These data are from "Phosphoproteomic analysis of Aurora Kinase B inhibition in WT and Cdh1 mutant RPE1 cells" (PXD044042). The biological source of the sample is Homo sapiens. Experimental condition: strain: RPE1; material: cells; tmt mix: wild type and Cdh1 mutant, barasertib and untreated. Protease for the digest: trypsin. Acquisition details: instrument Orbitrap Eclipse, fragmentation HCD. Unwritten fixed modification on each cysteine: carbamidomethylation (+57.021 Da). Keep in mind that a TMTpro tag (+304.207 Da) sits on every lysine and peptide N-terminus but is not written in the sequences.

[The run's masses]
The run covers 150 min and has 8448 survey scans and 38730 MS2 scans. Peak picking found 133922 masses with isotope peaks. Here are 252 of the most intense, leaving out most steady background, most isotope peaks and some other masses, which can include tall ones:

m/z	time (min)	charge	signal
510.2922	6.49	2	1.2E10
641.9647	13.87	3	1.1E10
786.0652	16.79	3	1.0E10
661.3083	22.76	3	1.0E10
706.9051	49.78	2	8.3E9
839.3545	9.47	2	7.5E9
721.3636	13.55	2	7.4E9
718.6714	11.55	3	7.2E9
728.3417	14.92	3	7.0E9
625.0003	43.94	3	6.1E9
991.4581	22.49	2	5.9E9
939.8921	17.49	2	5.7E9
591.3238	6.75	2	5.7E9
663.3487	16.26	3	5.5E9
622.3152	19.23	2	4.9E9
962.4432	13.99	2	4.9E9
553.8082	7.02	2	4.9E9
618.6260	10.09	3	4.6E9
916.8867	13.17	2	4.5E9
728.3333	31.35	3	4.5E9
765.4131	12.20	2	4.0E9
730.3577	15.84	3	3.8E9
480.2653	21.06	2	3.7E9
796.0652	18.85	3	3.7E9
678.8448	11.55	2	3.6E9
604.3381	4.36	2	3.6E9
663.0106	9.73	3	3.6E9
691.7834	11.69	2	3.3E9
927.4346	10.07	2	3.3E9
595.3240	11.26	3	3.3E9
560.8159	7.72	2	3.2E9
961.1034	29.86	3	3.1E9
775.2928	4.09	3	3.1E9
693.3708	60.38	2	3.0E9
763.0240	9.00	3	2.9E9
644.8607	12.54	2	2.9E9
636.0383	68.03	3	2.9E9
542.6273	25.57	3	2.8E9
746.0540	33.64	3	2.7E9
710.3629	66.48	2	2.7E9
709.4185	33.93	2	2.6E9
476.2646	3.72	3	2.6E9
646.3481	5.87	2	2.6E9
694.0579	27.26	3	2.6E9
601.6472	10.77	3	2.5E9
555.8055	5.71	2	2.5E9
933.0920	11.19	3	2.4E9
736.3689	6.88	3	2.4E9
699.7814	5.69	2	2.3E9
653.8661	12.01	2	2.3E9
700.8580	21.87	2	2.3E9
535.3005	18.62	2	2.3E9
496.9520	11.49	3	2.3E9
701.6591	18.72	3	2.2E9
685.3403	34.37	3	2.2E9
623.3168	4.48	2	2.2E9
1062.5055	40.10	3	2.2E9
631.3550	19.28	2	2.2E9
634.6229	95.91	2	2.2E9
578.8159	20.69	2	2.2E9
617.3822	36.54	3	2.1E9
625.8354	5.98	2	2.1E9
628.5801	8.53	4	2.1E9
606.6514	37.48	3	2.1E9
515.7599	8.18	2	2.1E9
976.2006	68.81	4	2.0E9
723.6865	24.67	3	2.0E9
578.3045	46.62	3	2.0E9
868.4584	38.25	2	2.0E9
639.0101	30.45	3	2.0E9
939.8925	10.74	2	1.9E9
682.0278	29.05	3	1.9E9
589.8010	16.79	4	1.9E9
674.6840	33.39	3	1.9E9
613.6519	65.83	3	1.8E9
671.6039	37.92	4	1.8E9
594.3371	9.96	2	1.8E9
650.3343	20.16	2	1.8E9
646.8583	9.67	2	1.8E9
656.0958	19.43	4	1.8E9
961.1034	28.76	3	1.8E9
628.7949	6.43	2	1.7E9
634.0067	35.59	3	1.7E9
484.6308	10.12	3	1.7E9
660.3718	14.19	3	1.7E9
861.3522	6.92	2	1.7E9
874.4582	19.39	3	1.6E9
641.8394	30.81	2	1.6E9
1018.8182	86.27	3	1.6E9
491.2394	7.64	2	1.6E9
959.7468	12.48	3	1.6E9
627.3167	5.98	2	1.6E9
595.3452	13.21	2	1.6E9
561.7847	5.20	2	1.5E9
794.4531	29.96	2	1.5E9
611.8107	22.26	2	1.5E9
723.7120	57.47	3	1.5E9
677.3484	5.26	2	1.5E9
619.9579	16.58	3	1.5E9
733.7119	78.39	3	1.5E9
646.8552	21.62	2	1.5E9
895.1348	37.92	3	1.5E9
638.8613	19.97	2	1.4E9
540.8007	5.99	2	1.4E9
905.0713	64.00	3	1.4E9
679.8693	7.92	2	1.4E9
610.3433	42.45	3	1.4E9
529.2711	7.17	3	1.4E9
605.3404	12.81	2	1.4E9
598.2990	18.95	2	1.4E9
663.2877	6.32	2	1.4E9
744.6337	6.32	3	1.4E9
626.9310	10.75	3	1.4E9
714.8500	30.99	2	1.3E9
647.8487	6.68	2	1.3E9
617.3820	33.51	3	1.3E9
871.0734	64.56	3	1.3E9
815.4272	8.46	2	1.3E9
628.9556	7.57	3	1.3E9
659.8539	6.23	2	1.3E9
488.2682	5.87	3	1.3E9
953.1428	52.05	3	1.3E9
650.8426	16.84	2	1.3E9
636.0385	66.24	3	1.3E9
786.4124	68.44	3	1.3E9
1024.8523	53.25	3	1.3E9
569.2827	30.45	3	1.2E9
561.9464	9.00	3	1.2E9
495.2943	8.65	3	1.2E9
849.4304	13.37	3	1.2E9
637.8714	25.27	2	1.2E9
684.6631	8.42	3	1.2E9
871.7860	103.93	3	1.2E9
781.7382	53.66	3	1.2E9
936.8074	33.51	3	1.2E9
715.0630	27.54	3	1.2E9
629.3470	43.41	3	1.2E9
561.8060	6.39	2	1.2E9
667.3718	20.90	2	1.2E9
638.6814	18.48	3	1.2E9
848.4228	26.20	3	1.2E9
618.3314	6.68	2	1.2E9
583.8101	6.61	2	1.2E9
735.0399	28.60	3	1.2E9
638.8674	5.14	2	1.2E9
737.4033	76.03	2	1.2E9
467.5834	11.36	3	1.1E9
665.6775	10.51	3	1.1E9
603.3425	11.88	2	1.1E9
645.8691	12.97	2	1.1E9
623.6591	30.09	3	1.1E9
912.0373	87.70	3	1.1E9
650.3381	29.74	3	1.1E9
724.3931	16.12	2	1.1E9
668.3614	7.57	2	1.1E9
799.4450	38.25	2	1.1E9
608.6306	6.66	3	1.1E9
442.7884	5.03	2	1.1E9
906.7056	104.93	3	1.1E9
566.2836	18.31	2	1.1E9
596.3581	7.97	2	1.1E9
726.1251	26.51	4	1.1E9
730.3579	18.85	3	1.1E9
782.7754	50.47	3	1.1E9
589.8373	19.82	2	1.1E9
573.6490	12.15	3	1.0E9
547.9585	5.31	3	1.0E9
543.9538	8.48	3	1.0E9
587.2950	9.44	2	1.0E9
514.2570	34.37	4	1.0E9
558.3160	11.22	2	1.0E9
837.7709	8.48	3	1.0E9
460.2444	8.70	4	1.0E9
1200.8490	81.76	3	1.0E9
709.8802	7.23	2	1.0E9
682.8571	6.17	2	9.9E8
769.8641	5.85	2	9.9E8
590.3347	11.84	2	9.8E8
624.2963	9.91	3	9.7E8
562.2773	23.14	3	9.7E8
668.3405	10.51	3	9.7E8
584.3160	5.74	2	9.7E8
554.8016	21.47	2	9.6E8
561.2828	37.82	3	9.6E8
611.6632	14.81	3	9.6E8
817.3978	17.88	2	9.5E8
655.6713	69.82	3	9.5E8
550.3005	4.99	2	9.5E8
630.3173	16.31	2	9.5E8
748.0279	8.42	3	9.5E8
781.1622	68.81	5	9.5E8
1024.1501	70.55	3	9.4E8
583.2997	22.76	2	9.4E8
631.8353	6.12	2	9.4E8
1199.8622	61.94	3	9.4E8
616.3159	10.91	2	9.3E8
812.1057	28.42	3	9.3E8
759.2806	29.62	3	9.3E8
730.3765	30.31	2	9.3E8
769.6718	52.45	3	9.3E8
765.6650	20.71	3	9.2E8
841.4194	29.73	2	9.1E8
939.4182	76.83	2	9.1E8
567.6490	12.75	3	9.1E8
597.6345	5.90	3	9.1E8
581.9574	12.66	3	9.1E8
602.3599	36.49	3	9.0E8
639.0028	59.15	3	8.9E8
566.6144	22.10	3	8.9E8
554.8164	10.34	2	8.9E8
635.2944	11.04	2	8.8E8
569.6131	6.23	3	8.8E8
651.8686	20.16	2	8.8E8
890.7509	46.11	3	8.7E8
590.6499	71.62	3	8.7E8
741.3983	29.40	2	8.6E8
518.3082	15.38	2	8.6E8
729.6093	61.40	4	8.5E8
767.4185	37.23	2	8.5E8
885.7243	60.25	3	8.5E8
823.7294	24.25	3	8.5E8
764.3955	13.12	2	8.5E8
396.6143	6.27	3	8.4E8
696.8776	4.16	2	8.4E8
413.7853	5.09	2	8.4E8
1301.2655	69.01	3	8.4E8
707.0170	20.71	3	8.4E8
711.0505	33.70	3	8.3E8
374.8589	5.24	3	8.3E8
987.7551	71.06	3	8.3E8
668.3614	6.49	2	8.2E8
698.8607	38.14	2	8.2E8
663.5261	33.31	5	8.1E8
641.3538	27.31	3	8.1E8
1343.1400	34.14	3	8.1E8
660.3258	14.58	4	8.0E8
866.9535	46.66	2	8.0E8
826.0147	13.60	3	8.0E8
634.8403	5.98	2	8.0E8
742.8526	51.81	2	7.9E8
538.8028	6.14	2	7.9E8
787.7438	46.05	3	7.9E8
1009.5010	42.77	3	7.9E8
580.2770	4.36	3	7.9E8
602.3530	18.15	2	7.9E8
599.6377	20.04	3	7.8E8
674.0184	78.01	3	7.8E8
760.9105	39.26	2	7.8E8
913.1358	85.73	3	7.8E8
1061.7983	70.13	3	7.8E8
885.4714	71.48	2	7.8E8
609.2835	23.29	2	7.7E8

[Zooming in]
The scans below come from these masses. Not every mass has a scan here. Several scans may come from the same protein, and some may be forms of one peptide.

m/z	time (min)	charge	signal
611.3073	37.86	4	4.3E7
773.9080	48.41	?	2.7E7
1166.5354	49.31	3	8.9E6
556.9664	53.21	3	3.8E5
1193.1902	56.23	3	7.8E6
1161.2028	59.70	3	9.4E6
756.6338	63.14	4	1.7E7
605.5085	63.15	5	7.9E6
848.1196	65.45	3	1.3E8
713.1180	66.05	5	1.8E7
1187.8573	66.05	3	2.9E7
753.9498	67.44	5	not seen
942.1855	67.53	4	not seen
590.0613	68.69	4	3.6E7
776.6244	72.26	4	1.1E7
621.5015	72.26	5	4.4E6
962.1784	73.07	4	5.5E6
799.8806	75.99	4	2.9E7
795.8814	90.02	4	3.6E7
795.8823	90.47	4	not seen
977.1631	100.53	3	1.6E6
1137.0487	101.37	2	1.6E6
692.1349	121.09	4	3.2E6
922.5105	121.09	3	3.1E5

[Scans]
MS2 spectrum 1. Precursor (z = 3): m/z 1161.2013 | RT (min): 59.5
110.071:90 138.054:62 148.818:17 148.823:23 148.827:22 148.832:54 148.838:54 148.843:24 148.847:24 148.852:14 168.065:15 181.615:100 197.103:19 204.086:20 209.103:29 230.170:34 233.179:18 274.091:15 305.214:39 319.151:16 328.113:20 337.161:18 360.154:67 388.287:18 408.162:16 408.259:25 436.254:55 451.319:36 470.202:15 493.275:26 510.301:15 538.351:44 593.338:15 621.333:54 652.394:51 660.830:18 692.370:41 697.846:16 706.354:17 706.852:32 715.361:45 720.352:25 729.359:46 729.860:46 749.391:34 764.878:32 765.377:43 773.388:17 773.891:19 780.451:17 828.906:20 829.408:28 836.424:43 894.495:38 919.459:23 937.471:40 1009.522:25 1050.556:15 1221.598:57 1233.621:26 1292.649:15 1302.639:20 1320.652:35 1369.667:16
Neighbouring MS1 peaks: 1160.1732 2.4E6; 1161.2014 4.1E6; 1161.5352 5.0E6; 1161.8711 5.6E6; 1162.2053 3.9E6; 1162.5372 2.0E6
Hits:
#1 MGQAGSTIS(ph)NSHAQPFDFPDDNQNSK - 0.80
#2 MGQAGSTISNS(ph)HAQPFDFPDDNQNSK - 0.20
Source protein: Gap junction alpha-1 protein (GJA1, P17302)
Marked peaks, taking the likeliest candidate: 110.071 [imm. H] | 209.103 [internal-HA] | 305.214 [whole tag] | 328.113 [internal-PDD] | 337.161 [internal-HAQ] | 360.154 [internal-PFD] | 408.259 [a1] | 436.254 [b1] | 451.319 [y1] | 493.275 [b2] | 538.351 [y2] | 593.338 [a3] | 621.333 [b3] | 652.394 [y3] | 692.370 [b4] | 729.359 [b12-H3PO4++] | 729.860 [b12-H3PO4++ isotope] | 749.391 [b5] | 764.878 [b13-H3PO4++] | 765.377 [b13-H3PO4++ isotope] | 780.451 [y4] | 828.906 [b14-H3PO4++] | 829.408 [b14-H3PO4++ isotope] | 836.424 [b6] | 894.495 [y5] | 919.459 [b7-H2O] | 937.471 [b7] | 1009.522 [y6] | 1050.556 [b8] | 1221.598 [y8] | 1233.621 [b10-H3PO4] | 1320.652 [b11-H3PO4]

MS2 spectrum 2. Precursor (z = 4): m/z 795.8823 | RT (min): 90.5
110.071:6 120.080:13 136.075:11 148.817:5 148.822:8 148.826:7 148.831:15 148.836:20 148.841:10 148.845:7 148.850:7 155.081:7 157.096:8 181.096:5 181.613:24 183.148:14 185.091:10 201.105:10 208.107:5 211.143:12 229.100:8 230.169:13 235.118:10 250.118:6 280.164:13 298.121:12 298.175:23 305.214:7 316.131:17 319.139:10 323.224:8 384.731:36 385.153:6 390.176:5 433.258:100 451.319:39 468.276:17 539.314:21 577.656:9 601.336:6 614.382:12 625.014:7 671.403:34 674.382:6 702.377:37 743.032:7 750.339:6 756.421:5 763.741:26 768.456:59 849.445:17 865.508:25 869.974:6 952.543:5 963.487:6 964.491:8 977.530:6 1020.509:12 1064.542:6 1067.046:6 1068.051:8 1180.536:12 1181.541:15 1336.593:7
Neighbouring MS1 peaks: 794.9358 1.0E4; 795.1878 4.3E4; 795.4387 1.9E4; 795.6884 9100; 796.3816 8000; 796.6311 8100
Hits:
#1 YAYFNGCSS(ph)PTAPLSPMSPPGYK - 0.45
#2 YAYFNGCSSPTAPLS(ph)PMSPPGYK - 0.35
#3 YAYFNGCS(ph)SPTAPLSPMSPPGYK - 0.10
Source protein: Gap junction alpha-1 protein (GJA1, P17302)
Marked peaks, taking the likeliest candidate: 120.080 [imm. F] | 136.075 [imm. Y] | 155.081 [internal-PG] | 157.096 [internal-SP-CO] | 183.148 [internal-PL-CO] | 185.091 [internal-SP] | 201.105 [internal-PM-CO] | 211.143 [internal-PL] | 229.100 [internal-PM] | 280.164 [internal-PLS-H2O] | 298.121 [internal-SPM-H2O] | 298.175 [internal-PLS] | 305.214 [whole tag] | 316.131 [internal-SPM] | 319.139 [internal-FNG] | 384.731 [y4++] | 433.258 [y5++] | 451.319 [y1] | 468.276 [b1] | 539.314 [b2] | 614.382 [y2] | 671.403 [y3] | 674.382 [a3] | 702.377 [b3] | 768.456 [y4] | 849.445 [b4] | 865.508 [y5] | 952.543 [y6] | 963.487 [b5] | 1020.509 [b6] | 1180.536 [b7] | 1181.541 [b7 isotope] | 1336.593 [b9-H3PO4]

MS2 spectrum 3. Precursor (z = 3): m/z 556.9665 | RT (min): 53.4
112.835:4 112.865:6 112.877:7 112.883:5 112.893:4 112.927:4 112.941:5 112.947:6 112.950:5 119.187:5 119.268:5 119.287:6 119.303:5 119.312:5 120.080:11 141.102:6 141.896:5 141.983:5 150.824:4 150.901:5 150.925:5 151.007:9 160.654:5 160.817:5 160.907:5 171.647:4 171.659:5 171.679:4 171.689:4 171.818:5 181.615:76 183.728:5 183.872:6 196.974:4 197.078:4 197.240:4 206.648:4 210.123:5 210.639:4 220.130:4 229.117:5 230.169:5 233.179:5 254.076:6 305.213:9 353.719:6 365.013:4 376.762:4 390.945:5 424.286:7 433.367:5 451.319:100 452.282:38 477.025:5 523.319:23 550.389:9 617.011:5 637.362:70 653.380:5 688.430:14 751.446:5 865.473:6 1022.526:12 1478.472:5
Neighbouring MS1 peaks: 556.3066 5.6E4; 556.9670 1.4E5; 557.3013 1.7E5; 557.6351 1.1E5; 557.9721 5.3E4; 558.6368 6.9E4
Hits:
#1 FANLDS(ph)SVK - 0.50
#2 FANLDSS(ph)VK - 0.45
Source protein: Ral guanine nucleotide dissociation stimulator-like 1 (RGL1, Q9NZL6)
Marked peaks, taking the likeliest candidate: 120.080 [imm. F] | 229.117 [internal-LD] | 305.213 [whole tag] | 424.286 [a1] | 451.319 [y1] | 452.282 [b1] | 523.319 [b2] | 550.389 [y2] | 637.362 [b3] | 865.473 [b5]

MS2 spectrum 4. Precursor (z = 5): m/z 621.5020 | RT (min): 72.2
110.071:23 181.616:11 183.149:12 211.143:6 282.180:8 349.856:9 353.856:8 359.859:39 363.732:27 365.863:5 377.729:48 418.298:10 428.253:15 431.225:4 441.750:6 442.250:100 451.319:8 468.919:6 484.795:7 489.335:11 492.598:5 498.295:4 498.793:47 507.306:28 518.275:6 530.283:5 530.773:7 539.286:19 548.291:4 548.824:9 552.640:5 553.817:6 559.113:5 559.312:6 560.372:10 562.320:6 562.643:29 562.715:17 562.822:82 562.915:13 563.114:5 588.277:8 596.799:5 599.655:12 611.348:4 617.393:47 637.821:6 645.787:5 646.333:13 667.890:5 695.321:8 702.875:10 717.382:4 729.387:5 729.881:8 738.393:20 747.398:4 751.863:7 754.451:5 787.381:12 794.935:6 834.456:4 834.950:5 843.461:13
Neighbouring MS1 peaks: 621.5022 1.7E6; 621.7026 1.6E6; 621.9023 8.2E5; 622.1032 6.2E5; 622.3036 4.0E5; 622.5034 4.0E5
Hits:
#1 LAAGHELQPLAIVDQRPSS(ph)RAS(ph)S(ph)R - 0.20
#2 LAAGHELQPLAIVDQRPS(ph)SRAS(ph)S(ph)R - 0.20
#3 LAAGHELQPLAIVDQRPS(ph)S(ph)RAS(ph)SR - 0.15
#4 LAAGHELQPLAIVDQRPS(ph)S(ph)RASS(ph)R - 0.15
Source protein: Gap junction alpha-1 protein (GJA1, P17302), if the peptide is right
Marked peaks, taking the likeliest candidate: 110.071 [imm. H] | 183.149 [internal-PL-CO] | 211.143 [internal-PL] | 282.180 [internal-PLA] | 377.729 [b5++] | 418.298 [b1] | 442.250 [b6++] | 489.335 [b2] | 498.793 [b7++] | 553.817 [b8-H2O++] | 560.372 [b3] | 562.822 [b8++] | 611.348 [b9++] | 617.393 [b4] | 667.890 [b10++] | 754.451 [b5]

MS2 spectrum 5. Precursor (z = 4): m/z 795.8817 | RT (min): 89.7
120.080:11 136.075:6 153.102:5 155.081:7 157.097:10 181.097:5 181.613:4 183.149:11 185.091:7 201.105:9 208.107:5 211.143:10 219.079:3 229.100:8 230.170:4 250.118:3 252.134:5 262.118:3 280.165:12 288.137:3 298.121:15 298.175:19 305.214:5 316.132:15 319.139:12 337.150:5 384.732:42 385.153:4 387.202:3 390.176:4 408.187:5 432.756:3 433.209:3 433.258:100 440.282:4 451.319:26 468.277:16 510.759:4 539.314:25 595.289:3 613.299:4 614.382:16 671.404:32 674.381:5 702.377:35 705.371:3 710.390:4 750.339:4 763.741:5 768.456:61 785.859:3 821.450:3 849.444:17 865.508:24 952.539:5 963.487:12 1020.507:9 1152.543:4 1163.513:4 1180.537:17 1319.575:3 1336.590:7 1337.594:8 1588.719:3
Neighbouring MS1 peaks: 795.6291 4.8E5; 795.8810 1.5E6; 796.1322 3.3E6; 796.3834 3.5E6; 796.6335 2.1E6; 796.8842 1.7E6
Hits:
#1 YAYFNGCSS(ph)PTAPLSPMSPPGYK - 0.45
#2 YAYFNGCSSPTAPLS(ph)PMSPPGYK - 0.40
#3 YAYFNGCS(ph)SPTAPLSPMSPPGYK - 0.05
#4 YAYFNGCSSPT(ph)APLSPMSPPGYK - 0.05
Source protein: Gap junction alpha-1 protein (GJA1, P17302)
Marked peaks, taking the likeliest candidate: 120.080 [imm. F] | 136.075 [imm. Y] | 155.081 [internal-PG] | 157.097 [internal-SP-CO] | 183.149 [internal-PL-CO] | 185.091 [internal-SP] | 201.105 [internal-PM-CO] | 211.143 [internal-PL] | 219.079 [internal-MS] | 229.100 [internal-PM] | 252.134 [internal-PPG] | 262.118 [internal-FN] | 280.165 [internal-PLS-H2O] | 298.121 [internal-SPM-H2O] | 298.175 [internal-PLS] | 305.214 [whole tag] | 316.132 [internal-SPM] | 319.139 [internal-FNG] | 384.732 [y4++] | 433.258 [y5++] | 440.282 [a1] | 451.319 [y1] | 468.277 [b1] | 539.314 [b2] | 613.299 [internal-PLSPMS] | 614.382 [y2] | 671.404 [y3] | 674.381 [a3] | 702.377 [b3] | 768.456 [y4] | 821.450 [a4] | 849.444 [b4] | 865.508 [y5] | 952.539 [y6] | 963.487 [b5] | 1020.507 [b6] | 1152.543 [a7] | 1163.513 [b7-NH3] | 1180.537 [b7] | 1336.590 [b9-H3PO4] | 1337.594 [b9-H3PO4 isotope]

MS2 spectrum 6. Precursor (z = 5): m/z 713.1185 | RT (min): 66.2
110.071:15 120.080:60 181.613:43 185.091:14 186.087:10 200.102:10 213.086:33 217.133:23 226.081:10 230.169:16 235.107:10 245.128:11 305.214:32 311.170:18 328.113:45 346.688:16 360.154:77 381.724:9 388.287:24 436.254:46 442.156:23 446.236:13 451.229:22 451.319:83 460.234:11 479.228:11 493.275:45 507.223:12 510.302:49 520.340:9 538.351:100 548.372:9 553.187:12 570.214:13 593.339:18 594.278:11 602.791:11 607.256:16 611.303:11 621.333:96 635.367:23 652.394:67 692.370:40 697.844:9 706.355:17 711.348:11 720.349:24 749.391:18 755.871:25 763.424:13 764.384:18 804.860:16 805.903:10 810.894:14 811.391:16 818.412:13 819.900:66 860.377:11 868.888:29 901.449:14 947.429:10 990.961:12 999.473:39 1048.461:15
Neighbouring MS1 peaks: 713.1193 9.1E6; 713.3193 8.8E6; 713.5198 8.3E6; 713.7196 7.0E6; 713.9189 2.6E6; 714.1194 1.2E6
Hits:
#1 MGQAGS(ph)TISNS(ph)HAQPFDFPDDNQNSK - 0.40
#2 MGQAGS(ph)TIS(ph)NSHAQPFDFPDDNQNSK - 0.40
#3 MGQAGST(ph)ISNS(ph)HAQPFDFPDDNQNSK - 0.05
#4 MGQAGST(ph)IS(ph)NSHAQPFDFPDDNQNSK - 0.05
Source protein: Gap junction alpha-1 protein (GJA1, P17302)
Marked peaks, taking the likeliest candidate: 110.071 [imm. H] | 120.080 [imm. F] | 185.091 [internal-PD-CO] | 186.087 [internal-GQ] | 200.102 [internal-QA] | 213.086 [internal-PD] | 217.133 [internal-PF-CO] | 245.128 [internal-PF] | 305.214 [whole tag] | 328.113 [internal-PDD] | 360.154 [internal-PFD] | 381.724 [y4-H2O++] | 436.254 [b1] | 442.156 [internal-PDDN] | 451.319 [y1] | 493.275 [b2] | 507.223 [internal-PFDF] | 520.340 [y2-H2O] | 538.351 [y2] | 570.214 [internal-PDDNQ] | 593.339 [a3] | 602.791 [y8-NH3++] | 611.303 [y8++] | 621.333 [b3] | 635.367 [y3-NH3] | 652.394 [y3] | 692.370 [b4] | 749.391 [b5] | 763.424 [y4-NH3] | 804.860 [b13-H3PO4++] | 818.412 [b6-H3PO4] | 868.888 [b14-H3PO4++] | 1048.461 [b17-H3PO4++]

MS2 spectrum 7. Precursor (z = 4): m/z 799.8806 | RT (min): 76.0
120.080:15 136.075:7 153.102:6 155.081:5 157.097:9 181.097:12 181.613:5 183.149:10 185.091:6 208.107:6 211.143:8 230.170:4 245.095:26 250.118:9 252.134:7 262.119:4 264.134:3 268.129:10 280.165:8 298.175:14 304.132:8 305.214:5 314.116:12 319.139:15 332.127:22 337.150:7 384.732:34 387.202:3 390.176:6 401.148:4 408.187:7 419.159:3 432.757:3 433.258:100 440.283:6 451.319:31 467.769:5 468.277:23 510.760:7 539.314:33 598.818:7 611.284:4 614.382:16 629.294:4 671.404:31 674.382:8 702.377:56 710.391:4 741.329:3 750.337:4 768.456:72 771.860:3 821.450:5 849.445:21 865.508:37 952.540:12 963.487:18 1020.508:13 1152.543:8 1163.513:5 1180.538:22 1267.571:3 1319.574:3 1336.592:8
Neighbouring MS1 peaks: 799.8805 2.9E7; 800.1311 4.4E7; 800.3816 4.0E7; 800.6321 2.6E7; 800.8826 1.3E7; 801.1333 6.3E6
Hits:
#1 YAYFNGCSS(ph)PTAPLSPM(ox)SPPGYK - 0.65
#2 YAYFNGCSSPTAPLS(ph)PM(ox)SPPGYK - 0.30
Source protein: Gap junction alpha-1 protein (GJA1, P17302)
Marked peaks, taking the likeliest candidate: 120.080 [imm. F] | 136.075 [imm. Y] | 155.081 [internal-PG] | 157.097 [internal-SP-CO] | 183.149 [internal-PL-CO] | 185.091 [internal-SP] | 211.143 [internal-PL] | 245.095 [internal-PM(ox)] | 252.134 [internal-PPG] | 262.119 [internal-FN] | 280.165 [internal-PLS-H2O] | 298.175 [internal-PLS] | 305.214 [whole tag] | 314.116 [internal-SPM(ox)-H2O] | 319.139 [internal-FNG] | 332.127 [internal-SPM(ox)] | 384.732 [y4++] | 419.159 [internal-SPM(ox)S] | 433.258 [y5++] | 440.283 [a1] | 451.319 [y1] | 467.769 [y6-H2O++] | 468.277 [b1] | 539.314 [b2] | 598.818 [y8++] | 614.382 [y2] | 629.294 [internal-PLSPM(ox)S] | 671.404 [y3] | 674.382 [a3] | 702.377 [b3] | 768.456 [y4] | 821.450 [a4] | 849.445 [b4] | 865.508 [y5] | 952.540 [y6] | 963.487 [b5] | 1020.508 [b6] | 1152.543 [a7] | 1163.513 [b7-NH3] | 1180.538 [b7] | 1267.571 [b8] | 1336.592 [b9-H3PO4]

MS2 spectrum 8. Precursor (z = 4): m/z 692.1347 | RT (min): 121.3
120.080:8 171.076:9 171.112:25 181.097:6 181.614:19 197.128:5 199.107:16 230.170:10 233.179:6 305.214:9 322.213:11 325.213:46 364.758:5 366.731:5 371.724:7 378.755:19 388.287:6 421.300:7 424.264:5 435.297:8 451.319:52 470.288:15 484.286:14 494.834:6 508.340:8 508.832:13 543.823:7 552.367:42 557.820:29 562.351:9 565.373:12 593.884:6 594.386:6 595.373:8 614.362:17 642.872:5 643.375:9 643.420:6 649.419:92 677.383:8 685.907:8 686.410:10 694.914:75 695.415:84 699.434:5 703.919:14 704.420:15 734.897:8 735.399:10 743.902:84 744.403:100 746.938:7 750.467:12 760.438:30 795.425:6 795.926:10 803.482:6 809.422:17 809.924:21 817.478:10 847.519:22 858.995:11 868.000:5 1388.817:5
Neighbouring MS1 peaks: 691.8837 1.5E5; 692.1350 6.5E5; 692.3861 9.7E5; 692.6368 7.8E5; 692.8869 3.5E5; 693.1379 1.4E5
Hits:
#1 RLS(ph)LLFLGSDMITSPTPTK - 0.99
Source protein: Ral guanine nucleotide dissociation stimulator-like 1 (RGL1, Q9NZL6)
Marked peaks: 120.080 [imm. F] | 171.112 [internal-LG] | 181.097 [internal-PT-H2O] | 199.107 [internal-PT] | 305.214 [whole tag] | 322.213 [b3-H3PO4++] | 325.213 [y3++] | 366.731 [y4-H2O++] | 378.755 [b4-H3PO4++] | 424.264 [y5++] | 435.297 [b5-H3PO4++] | 451.319 [y1] | 484.286 [b5++] | 508.832 [b6-H3PO4++] | 552.367 [y2] | 557.820 [b6++] | 565.373 [b7-H3PO4++] | 593.884 [b8-H3PO4++] | 594.386 [b8-H3PO4++ isotope] | 614.362 [b7++] | 642.872 [b8++] | 643.420 [b3-H3PO4] | 649.419 [y3] | 677.383 [b9-H2O++] | 694.914 [b10-H3PO4++] | 695.415 [b10-H3PO4++ isotope] | 734.897 [b10-H2O++] | 735.399 [b10-H2O++ isotope] | 743.902 [b10++] | 744.403 [b10++ isotope] | 750.467 [y4] | 760.438 [b11-H3PO4++] | 809.422 [b11++] | 809.924 [b11++ isotope] | 847.519 [y5] | 1388.817 [b10-H3PO4]

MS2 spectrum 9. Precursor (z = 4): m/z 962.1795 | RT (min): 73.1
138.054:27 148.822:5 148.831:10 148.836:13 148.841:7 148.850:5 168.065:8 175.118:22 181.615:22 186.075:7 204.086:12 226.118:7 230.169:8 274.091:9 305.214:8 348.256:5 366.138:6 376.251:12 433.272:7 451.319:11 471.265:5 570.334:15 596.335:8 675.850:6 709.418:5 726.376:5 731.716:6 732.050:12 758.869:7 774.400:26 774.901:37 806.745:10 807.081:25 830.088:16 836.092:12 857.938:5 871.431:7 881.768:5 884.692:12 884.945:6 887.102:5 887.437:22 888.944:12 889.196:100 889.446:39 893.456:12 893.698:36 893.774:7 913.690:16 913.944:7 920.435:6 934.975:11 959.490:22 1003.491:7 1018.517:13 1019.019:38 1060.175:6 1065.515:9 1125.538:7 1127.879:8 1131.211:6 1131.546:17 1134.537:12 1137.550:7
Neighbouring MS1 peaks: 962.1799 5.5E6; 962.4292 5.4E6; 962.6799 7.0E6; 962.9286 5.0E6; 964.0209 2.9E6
Hits:
#1 AGYLS(ph)DGDS(ph)PERPAGPPS(ph)PTSFRPYEVGPAAR - 0.85
Source protein: Rho GTPase-activating protein SYDE1 (SYDE1, Q6ZW31)
Marked peaks: 175.118 [y1] | 305.214 [whole tag] | 348.256 [a1] | 376.251 [b1] | 433.272 [b2] | 471.265 [y5] | 570.334 [y6] | 596.335 [b3] | 709.418 [b4] | 774.400 [y14++] | 774.901 [y14++ isotope] | 959.490 [y9] | 1018.517 [y20-H3PO4++] | 1065.515 [b8-H3PO4]

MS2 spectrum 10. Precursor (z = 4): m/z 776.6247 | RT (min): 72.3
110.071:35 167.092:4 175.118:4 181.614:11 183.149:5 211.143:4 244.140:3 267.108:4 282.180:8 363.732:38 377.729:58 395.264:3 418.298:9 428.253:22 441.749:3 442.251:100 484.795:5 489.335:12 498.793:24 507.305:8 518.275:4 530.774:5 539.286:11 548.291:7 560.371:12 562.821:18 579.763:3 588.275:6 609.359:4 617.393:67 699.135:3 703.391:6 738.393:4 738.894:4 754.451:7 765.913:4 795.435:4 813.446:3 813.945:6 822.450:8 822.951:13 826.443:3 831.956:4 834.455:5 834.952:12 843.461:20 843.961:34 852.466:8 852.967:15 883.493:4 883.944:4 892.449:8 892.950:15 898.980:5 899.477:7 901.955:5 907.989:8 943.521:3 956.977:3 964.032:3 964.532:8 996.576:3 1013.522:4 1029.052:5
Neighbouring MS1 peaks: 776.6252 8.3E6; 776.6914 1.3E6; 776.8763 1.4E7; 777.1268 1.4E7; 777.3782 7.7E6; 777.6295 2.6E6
Hits:
#1 LAAGHELQPLAIVDQRPSS(ph)RAS(ph)S(ph)R - 0.30
#2 LAAGHELQPLAIVDQRPS(ph)SRAS(ph)S(ph)R - 0.25
#3 LAAGHELQPLAIVDQRPS(ph)S(ph)RASS(ph)R - 0.25
#4 LAAGHELQPLAIVDQRPS(ph)S(ph)RAS(ph)SR - 0.05
Source protein: Gap junction alpha-1 protein (GJA1, P17302)
Marked peaks, taking the likeliest candidate: 110.071 [imm. H] | 175.118 [y1] | 183.149 [internal-PL-CO] | 211.143 [internal-PL] | 244.140 [y2-H3PO4] | 267.108 [internal-HE] | 282.180 [internal-PLA] | 377.729 [b5++] | 395.264 [internal-PLAI] | 418.298 [b1] | 442.251 [b6++] | 489.335 [b2] | 498.793 [b7++] | 560.371 [b3] | 562.821 [b8++] | 609.359 [internal-PLAIVD] | 617.393 [b4] | 754.451 [b5] | 883.493 [b6] | 996.576 [b7]

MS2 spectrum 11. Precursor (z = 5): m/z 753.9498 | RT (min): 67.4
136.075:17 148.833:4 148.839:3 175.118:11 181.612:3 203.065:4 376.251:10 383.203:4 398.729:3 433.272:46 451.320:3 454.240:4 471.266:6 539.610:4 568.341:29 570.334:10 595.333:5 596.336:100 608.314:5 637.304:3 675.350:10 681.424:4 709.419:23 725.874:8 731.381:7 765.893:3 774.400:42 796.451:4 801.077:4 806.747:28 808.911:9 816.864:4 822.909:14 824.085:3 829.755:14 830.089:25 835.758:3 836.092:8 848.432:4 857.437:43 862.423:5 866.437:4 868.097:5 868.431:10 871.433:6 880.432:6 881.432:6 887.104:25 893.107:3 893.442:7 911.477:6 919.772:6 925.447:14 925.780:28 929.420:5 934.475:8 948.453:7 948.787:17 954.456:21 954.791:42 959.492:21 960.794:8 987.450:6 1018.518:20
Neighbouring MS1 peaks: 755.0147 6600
Relative to scan 9, this peptide measures about 79.98 Da lighter. The peaks in common include scan 9's b2, b3, b4, y1, y5, y6, y9 and y14++.
Hits:
#1 AGYLSDGDS(ph)PERPAGPPS(ph)PTSFRPYEVGPAAR - 0.99
Source protein: Rho GTPase-activating protein SYDE1 (SYDE1, Q6ZW31)
Marked peaks: 136.075 [imm. Y] | 175.118 [y1] | 203.065 [internal-SD] | 376.251 [b1] | 383.203 [internal-PER] | 433.272 [b2] | 454.240 [y5-NH3] | 471.266 [y5] | 568.341 [a3] | 570.334 [y6] | 596.336 [b3] | 608.314 [internal-PERPAG] | 675.350 [y12++] | 681.424 [a4] | 709.419 [b4] | 725.874 [y13++] | 765.893 [y14-NH3++] | 774.400 [y14++] | 796.451 [b5] | 808.911 [y15-H3PO4++] | 816.864 [b12++] | 857.437 [y16-H3PO4++] | 880.432 [b15-H3PO4++] | 911.477 [b6] | 929.420 [b15++] | 934.475 [y18-H3PO4++] | 959.492 [y9] | 1018.518 [y20-H3PO4++]

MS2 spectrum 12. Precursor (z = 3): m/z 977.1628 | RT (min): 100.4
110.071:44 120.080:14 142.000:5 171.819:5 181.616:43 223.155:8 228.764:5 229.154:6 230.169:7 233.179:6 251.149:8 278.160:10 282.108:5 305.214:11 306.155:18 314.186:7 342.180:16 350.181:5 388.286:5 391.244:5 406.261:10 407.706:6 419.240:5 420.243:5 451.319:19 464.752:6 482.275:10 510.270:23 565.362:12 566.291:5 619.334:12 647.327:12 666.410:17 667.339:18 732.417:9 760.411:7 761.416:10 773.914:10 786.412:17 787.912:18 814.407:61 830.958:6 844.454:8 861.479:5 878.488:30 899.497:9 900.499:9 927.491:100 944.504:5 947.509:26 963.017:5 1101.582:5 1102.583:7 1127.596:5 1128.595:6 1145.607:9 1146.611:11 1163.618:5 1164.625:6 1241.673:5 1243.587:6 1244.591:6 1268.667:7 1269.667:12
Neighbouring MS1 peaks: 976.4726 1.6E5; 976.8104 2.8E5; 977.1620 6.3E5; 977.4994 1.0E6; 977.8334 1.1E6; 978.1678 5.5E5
Hits:
#1 TCTFLPPFPAHLPTS(ph)PDTNK - 0.98
Source protein: DNA repair protein REV1 (REV1, Q9UBZ9)
Marked peaks: 110.071 [imm. H] | 120.080 [imm. F] | 223.155 [internal-HL-CO] | 251.149 [internal-HL] | 305.214 [whole tag] | 306.155 [internal-PAH] | 342.180 [internal-PPF] | 406.261 [b1] | 419.240 [internal-PAHL] | 451.319 [y1] | 510.270 [internal-PPFPA] | 565.362 [y2] | 566.291 [b2] | 647.327 [internal-PPFPAH] | 666.410 [y3] | 667.339 [b3] | 786.412 [a4] | 814.407 [b4] | 878.488 [y5] | 899.497 [a5] | 900.499 [a5 isotope] | 927.491 [b5] | 944.504 [parent-H3PO4+++] | 947.509 [y6-H3PO4] | 1145.607 [y8-H3PO4] | 1146.611 [y8-H3PO4 isotope] | 1243.587 [y8] | 1244.591 [y8 isotope] | 1268.667 [b8]

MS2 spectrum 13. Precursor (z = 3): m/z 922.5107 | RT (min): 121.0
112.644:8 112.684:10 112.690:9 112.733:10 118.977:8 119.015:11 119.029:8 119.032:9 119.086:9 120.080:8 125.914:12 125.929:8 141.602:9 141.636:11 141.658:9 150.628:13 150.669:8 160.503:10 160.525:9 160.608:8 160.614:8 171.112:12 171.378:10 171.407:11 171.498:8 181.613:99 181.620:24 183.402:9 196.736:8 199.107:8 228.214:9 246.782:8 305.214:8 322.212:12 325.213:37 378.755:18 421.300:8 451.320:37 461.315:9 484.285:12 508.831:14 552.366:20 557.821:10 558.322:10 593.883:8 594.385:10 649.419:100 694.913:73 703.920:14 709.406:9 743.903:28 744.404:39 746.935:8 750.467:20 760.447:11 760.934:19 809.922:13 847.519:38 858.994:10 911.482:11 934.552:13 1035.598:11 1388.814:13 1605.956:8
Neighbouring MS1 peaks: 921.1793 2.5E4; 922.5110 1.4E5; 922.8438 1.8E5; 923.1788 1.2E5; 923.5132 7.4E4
Same neutral mass as scan 8, at another charge and at about the same time. Recurring here: that scan's b6++, b10++, y1, y2, y3, y3++, y4 and y5.
Hits:
#1 RLS(ph)LLFLGSDMITSPTPTK - 0.99
Source protein: Ral guanine nucleotide dissociation stimulator-like 1 (RGL1, Q9NZL6)
Marked peaks: 120.080 [imm. F] | 171.112 [internal-LG] | 199.107 [internal-PT] | 305.214 [whole tag] | 322.212 [b3-H3PO4++] | 325.213 [y3++] | 378.755 [b4-H3PO4++] | 451.320 [y1] | 461.315 [b1] | 484.285 [b5++] | 508.831 [b6-H3PO4++] | 552.366 [y2] | 557.821 [b6++] | 558.322 [b6++ isotope] | 593.883 [b8-H3PO4++] | 594.385 [b8-H3PO4++ isotope] | 649.419 [y3] | 694.913 [b10-H3PO4++] | 743.903 [b10++] | 744.404 [b10++ isotope] | 750.467 [y4] | 847.519 [y5] | 934.552 [y6] | 1035.598 [y7] | 1388.814 [b10-H3PO4]

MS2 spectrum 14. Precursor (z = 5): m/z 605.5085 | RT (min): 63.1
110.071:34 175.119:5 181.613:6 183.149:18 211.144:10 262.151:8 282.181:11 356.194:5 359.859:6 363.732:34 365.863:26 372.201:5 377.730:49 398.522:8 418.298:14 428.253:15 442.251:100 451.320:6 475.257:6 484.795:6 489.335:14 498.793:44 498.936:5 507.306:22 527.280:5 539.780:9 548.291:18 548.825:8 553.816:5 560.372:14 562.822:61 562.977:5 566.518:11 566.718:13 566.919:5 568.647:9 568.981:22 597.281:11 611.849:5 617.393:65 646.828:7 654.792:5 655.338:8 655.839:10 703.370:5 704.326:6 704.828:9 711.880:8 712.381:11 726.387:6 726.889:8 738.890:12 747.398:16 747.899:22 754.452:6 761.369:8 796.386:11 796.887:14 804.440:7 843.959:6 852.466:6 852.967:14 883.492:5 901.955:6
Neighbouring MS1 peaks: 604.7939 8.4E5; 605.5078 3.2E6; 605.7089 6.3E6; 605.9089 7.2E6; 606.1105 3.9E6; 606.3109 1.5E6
Hits:
#1 LAAGHELQPLAIVDQRPSS(ph)RAS(ph)SR - 0.30
#2 LAAGHELQPLAIVDQRPS(ph)SRAS(ph)SR - 0.25
#3 LAAGHELQPLAIVDQRPS(ph)S(ph)RASSR - 0.25
#4 LAAGHELQPLAIVDQRPSS(ph)RASS(ph)R - 0.05
Source protein: Gap junction alpha-1 protein (GJA1, P17302)
Marked peaks, taking the likeliest candidate: 110.071 [imm. H] | 175.119 [y1] | 183.149 [internal-PL-CO] | 211.144 [internal-PL] | 262.151 [y2] | 282.181 [internal-PLA] | 377.730 [b5++] | 418.298 [b1] | 442.251 [b6++] | 489.335 [b2] | 498.793 [b7++] | 553.816 [b8-H2O++] | 560.372 [b3] | 562.822 [b8++] | 597.281 [y10-H3PO4++] | 617.393 [b4] | 654.792 [y11-H3PO4++] | 704.326 [y12-H3PO4++] | 704.828 [y12-H3PO4++ isotope] | 754.452 [b5] | 796.386 [y14-H3PO4++] | 796.887 [y14-H3PO4++ isotope] | 883.492 [b6]

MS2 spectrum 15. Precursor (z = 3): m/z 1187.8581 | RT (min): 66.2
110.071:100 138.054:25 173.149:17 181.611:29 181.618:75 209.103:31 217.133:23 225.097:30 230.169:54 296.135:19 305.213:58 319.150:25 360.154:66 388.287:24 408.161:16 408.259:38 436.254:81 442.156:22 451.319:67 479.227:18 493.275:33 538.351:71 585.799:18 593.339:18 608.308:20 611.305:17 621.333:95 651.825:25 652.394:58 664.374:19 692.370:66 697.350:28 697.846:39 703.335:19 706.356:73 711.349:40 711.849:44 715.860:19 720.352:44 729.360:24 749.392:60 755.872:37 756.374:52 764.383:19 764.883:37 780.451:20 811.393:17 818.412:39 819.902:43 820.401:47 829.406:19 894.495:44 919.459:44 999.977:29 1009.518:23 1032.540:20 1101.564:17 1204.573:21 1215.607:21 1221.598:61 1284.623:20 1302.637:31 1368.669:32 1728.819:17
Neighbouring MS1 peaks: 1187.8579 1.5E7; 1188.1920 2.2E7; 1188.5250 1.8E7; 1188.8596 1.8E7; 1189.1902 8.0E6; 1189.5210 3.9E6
Hits:
#1 MGQAGS(ph)TISNS(ph)HAQPFDFPDDNQNSK - 0.40
#2 MGQAGS(ph)TIS(ph)NSHAQPFDFPDDNQNSK - 0.20
#3 MGQAGST(ph)ISNS(ph)HAQPFDFPDDNQNSK - 0.20
#4 MGQAGST(ph)IS(ph)NSHAQPFDFPDDNQNSK - 0.10
Source protein: Gap junction alpha-1 protein (GJA1, P17302)
Marked peaks, taking the likeliest candidate: 110.071 [imm. H] | 209.103 [internal-HA] | 305.213 [whole tag] | 360.154 [internal-PFD] | 408.259 [a1] | 436.254 [b1] | 442.156 [internal-PDDN] | 451.319 [y1] | 493.275 [b2] | 538.351 [y2] | 593.339 [a3] | 611.305 [y8++] | 621.333 [b3] | 652.394 [y3] | 664.374 [a4] | 692.370 [b4] | 749.392 [b5] | 780.451 [y4] | 818.412 [b6-H3PO4] | 894.495 [y5] | 919.459 [b7-H3PO4] | 1009.518 [y6] | 1032.540 [b8-H3PO4] | 1204.573 [y8-NH3] | 1221.598 [y8] | 1368.669 [y9]

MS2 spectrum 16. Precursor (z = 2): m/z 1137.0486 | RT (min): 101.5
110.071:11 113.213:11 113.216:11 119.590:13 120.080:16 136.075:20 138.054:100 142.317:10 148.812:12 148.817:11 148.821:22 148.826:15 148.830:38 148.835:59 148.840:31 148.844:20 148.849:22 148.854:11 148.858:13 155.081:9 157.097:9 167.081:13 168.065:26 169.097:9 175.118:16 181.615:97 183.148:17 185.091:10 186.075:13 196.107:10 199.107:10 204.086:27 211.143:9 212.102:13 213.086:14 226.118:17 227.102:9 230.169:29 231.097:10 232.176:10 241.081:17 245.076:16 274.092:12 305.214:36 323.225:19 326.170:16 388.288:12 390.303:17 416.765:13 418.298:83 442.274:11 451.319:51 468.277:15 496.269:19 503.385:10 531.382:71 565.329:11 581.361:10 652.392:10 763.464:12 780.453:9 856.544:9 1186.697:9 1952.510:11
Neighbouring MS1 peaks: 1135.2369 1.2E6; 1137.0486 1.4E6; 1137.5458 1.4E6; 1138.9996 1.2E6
Hits: unidentified

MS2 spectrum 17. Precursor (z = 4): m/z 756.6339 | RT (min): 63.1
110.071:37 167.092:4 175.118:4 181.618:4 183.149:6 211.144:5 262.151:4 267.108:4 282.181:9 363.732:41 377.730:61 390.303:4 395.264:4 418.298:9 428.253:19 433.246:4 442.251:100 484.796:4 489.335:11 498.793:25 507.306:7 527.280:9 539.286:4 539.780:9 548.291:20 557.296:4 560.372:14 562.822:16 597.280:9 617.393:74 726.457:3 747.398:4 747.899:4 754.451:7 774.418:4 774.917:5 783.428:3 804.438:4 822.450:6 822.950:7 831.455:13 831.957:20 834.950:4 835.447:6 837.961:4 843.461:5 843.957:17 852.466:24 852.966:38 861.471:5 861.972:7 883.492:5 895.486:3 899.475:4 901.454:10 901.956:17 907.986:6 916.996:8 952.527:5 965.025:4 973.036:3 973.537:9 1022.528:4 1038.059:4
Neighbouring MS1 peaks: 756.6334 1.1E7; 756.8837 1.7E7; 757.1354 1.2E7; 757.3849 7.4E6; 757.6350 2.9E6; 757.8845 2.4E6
Hits:
#1 LAAGHELQPLAIVDQRPSS(ph)RAS(ph)SR - 0.30
#2 LAAGHELQPLAIVDQRPS(ph)SRAS(ph)SR - 0.25
#3 LAAGHELQPLAIVDQRPS(ph)S(ph)RASSR - 0.20
Source protein: Gap junction alpha-1 protein (GJA1, P17302), if the peptide is right
Marked peaks, taking the likeliest candidate: 110.071 [imm. H] | 175.118 [y1] | 183.149 [internal-PL-CO] | 211.144 [internal-PL] | 262.151 [y2] | 267.108 [internal-HE] | 282.181 [internal-PLA] | 377.730 [b5++] | 390.303 [a1] | 395.264 [internal-PLAI] | 418.298 [b1] | 433.246 [b6-H2O++] | 442.251 [b6++] | 489.335 [b2] | 498.793 [b7++] | 560.372 [b3] | 562.822 [b8++] | 597.280 [y10-H3PO4++] | 617.393 [b4] | 726.457 [a5] | 754.451 [b5] | 883.492 [b6] | 901.454 [y16-H3PO4++] | 901.956 [y16-H3PO4++ isotope]

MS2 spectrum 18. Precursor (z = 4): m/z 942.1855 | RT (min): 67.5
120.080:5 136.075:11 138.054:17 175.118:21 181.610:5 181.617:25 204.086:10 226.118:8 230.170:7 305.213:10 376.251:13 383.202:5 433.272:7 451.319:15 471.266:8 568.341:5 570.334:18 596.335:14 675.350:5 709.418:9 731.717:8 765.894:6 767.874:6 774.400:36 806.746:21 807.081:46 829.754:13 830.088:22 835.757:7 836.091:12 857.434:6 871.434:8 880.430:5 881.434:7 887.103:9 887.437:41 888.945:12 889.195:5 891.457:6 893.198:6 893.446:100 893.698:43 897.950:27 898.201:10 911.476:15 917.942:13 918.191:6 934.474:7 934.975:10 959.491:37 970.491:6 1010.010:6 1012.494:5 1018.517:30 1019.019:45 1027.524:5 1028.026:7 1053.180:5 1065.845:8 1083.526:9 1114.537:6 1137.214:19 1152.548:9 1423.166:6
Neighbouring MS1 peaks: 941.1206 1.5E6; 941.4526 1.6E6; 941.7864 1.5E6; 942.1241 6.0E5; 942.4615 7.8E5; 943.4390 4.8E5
Same neutral mass as scan 11, in a different charge state and at about the same time. Recurring here: that scan's b4, b6, y1, y5, y6, y9, y12++ and y14++.
Hits:
#1 AGYLSDGDS(ph)PERPAGPPS(ph)PTSFRPYEVGPAAR - 0.98
Source protein: Rho GTPase-activating protein SYDE1 (SYDE1, Q6ZW31)
Marked peaks: 120.080 [imm. F] | 136.075 [imm. Y] | 175.118 [y1] | 226.118 [internal-PAG] | 305.213 [whole tag] | 376.251 [b1] | 383.202 [internal-PER] | 433.272 [b2] | 471.266 [y5] | 568.341 [a3] | 570.334 [y6] | 596.335 [b3] | 675.350 [y12++] | 709.418 [b4] | 765.894 [y14-NH3++] | 767.874 [b12-H3PO4++] | 774.400 [y14++] | 857.434 [y16-H3PO4++] | 880.430 [b15-H3PO4++] | 911.476 [b6] | 934.474 [y18-H3PO4++] | 934.975 [y18-H3PO4++ isotope] | 959.491 [y9] | 1018.517 [y20-H3PO4++] | 1019.019 [y20-H3PO4++ isotope] | 1083.526 [b8] | 1152.548 [b9-H3PO4]

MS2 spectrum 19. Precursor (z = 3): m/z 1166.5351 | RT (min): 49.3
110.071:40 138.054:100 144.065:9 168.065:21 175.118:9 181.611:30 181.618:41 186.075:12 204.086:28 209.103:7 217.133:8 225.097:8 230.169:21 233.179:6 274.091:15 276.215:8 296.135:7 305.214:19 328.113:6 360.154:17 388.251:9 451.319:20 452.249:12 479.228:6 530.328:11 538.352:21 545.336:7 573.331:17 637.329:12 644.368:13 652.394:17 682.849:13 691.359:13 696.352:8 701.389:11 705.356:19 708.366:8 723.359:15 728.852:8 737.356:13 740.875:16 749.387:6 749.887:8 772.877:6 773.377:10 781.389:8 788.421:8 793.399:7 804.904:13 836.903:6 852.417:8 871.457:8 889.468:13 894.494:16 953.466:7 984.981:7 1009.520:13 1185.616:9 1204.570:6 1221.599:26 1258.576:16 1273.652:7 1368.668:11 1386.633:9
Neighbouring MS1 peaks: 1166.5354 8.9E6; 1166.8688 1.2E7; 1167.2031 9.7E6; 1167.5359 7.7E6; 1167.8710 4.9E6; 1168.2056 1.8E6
Hits:
#1 M(ox)GQAGSTISNS(ph)HAQPFDFPDDNQNSK - 0.50
#2 M(ox)GQAGSTIS(ph)NSHAQPFDFPDDNQNSK - 0.45
Source protein: Gap junction alpha-1 protein (GJA1, P17302)
Marked peaks, taking the likeliest candidate: 110.071 [imm. H] | 305.214 [whole tag] | 328.113 [internal-PDD] | 360.154 [internal-PFD] | 451.319 [y1] | 452.249 [b1] | 538.352 [y2] | 573.331 [b3-CH4SO] | 637.329 [b3] | 644.368 [b4-CH4SO] | 652.394 [y3] | 701.389 [b5-CH4SO] | 708.366 [b4] | 737.356 [b12-H3PO4++] | 772.877 [b13-H3PO4++] | 773.377 [b13-H3PO4++ isotope] | 788.421 [b6-CH4SO] | 836.903 [b14-H3PO4++] | 852.417 [b6] | 889.468 [b7-CH4SO] | 894.494 [y5] | 953.466 [b7] | 1009.520 [y6] | 1204.570 [y8-NH3] | 1221.599 [y8] | 1368.668 [y9]

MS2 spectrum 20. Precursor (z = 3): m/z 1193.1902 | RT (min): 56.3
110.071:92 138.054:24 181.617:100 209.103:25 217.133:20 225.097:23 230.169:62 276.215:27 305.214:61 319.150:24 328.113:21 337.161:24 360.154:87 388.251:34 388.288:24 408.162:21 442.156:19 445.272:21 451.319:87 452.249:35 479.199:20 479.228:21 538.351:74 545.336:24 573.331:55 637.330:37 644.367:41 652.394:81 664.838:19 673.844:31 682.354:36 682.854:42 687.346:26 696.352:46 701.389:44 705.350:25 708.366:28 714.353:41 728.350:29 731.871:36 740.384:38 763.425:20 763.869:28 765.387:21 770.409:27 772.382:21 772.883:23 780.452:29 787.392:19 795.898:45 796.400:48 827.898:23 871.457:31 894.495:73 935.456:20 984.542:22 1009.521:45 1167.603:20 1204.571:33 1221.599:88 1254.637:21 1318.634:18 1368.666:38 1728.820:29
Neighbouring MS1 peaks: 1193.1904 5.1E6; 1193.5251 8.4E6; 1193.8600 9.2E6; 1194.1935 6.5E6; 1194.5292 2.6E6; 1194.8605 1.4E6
Hits:
#1 M(ox)GQAGS(ph)TISNS(ph)HAQPFDFPDDNQNSK - 0.35
#2 M(ox)GQAGS(ph)TIS(ph)NSHAQPFDFPDDNQNSK - 0.30
#3 M(ox)GQAGST(ph)ISNS(ph)HAQPFDFPDDNQNSK - 0.15
#4 M(ox)GQAGST(ph)IS(ph)NSHAQPFDFPDDNQNSK - 0.10
Source protein: Gap junction alpha-1 protein (GJA1, P17302)
Marked peaks, taking the likeliest candidate: 110.071 [imm. H] | 305.214 [whole tag] | 328.113 [internal-PDD] | 337.161 [internal-HAQ] | 360.154 [internal-PFD] | 442.156 [internal-PDDN] | 445.272 [b2-CH4SO] | 451.319 [y1] | 452.249 [b1] | 538.351 [y2] | 573.331 [b3-CH4SO] | 637.330 [b3] | 644.367 [b4-CH4SO] | 652.394 [y3] | 701.389 [b5-CH4SO] | 708.366 [b4] | 763.425 [y4-NH3] | 765.387 [b5] | 780.452 [y4] | 894.495 [y5] | 935.456 [b7-H3PO4] | 1009.521 [y6] | 1204.571 [y8-NH3] | 1221.599 [y8] | 1368.666 [y9]

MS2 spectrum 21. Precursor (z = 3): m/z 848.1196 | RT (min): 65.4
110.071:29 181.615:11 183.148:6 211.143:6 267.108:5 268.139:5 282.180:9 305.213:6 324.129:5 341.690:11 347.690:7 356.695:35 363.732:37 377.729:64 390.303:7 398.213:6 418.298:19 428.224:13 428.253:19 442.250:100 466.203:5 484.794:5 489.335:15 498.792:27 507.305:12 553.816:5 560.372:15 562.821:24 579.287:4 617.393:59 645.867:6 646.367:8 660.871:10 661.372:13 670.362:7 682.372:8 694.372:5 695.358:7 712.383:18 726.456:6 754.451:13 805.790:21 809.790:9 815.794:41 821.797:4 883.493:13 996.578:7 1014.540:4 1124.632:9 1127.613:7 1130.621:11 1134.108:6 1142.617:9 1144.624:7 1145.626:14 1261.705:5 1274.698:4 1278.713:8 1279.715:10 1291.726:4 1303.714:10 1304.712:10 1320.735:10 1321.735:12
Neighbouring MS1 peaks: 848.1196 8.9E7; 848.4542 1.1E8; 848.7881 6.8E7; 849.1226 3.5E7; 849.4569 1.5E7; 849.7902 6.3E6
Hits:
#1 LAAGHELQPLAIVDQRPS(ph)SR - 0.65
#2 LAAGHELQPLAIVDQRPSS(ph)R - 0.35
Source protein: Gap junction alpha-1 protein (GJA1, P17302)
Marked peaks, taking the likeliest candidate: 110.071 [imm. H] | 183.148 [internal-PL-CO] | 211.143 [internal-PL] | 267.108 [internal-HE] | 282.180 [internal-PLA] | 305.213 [whole tag] | 324.129 [internal-GHE] | 356.695 [y6-H3PO4++] | 377.729 [b5++] | 390.303 [a1] | 418.298 [b1] | 428.224 [y4-H3PO4] | 442.250 [b6++] | 489.335 [b2] | 498.792 [b7++] | 553.816 [b8-H2O++] | 560.372 [b3] | 562.821 [b8++] | 617.393 [b4] | 660.871 [y12-H3PO4++] | 661.372 [y12-H3PO4++ isotope] | 712.383 [y6-H3PO4] | 726.456 [a5] | 754.451 [b5] | 883.493 [b6] | 996.578 [b7] | 1124.632 [b8] | 1320.735 [y12-H3PO4] | 1321.735 [y12-H3PO4 isotope]

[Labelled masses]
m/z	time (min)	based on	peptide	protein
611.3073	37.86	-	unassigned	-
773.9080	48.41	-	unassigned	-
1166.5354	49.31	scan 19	M(ox)GQAGSTISNS(ph)HAQPFDFPDDNQNSK (site uncertain)	GJA1
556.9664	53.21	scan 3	FANLDS(ph)SVK (site uncertain)	RGL1
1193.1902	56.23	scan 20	M(ox)GQAGS(ph)TISNS(ph)HAQPFDFPDDNQNSK (site uncertain)	GJA1
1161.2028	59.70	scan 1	MGQAGSTIS(ph)NSHAQPFDFPDDNQNSK (site uncertain)	GJA1
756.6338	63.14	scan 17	LAAGHELQPLAIVDQRPSS(ph)RAS(ph)SR (only a guess)	GJA1, if the peptide is right
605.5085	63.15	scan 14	LAAGHELQPLAIVDQRPSS(ph)RAS(ph)SR (site uncertain)	GJA1
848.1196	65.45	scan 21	LAAGHELQPLAIVDQRPS(ph)SR (site uncertain)	GJA1
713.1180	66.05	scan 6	MGQAGS(ph)TISNS(ph)HAQPFDFPDDNQNSK (site uncertain)	GJA1
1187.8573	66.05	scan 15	MGQAGS(ph)TISNS(ph)HAQPFDFPDDNQNSK (site uncertain)	GJA1
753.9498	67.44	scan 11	AGYLSDGDS(ph)PERPAGPPS(ph)PTSFRPYEVGPAAR	SYDE1
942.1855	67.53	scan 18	AGYLSDGDS(ph)PERPAGPPS(ph)PTSFRPYEVGPAAR	SYDE1
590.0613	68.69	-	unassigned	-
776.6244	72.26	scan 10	LAAGHELQPLAIVDQRPSS(ph)RAS(ph)S(ph)R (site uncertain)	GJA1
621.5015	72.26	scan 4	LAAGHELQPLAIVDQRPSS(ph)RAS(ph)S(ph)R (only a guess)	GJA1, if the peptide is right
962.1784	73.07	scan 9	AGYLS(ph)DGDS(ph)PERPAGPPS(ph)PTSFRPYEVGPAAR	SYDE1
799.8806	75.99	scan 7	YAYFNGCSS(ph)PTAPLSPM(ox)SPPGYK (site uncertain)	GJA1
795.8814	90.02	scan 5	YAYFNGCSS(ph)PTAPLSPMSPPGYK (site uncertain)	GJA1
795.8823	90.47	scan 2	YAYFNGCSS(ph)PTAPLSPMSPPGYK (site uncertain)	GJA1
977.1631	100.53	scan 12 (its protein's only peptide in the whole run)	TCTFLPPFPAHLPTS(ph)PDTNK	REV1 (rests on one peptide)
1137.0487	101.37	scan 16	unassigned	-
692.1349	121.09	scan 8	RLS(ph)LLFLGSDMITSPTPTK	RGL1
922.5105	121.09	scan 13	RLS(ph)LLFLGSDMITSPTPTK	RGL1

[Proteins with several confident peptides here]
- Scans 1, 2, 5, 6, 7, 10, 14, 15, 19, 20 and 21: 4 peptides of Gap junction alpha-1 protein (GJA1, P17302). These scans cover residues 265-287, 320-345 and 347-370 of its 382 residues. Scans 4 and 17 may belong here too.
- Scans 3, 8 and 13: 2 peptides of Ral guanine nucleotide dissociation stimulator-like 1 (RGL1, Q9NZL6). These scans cover residues 386-394 and 518-536 of its 768 residues.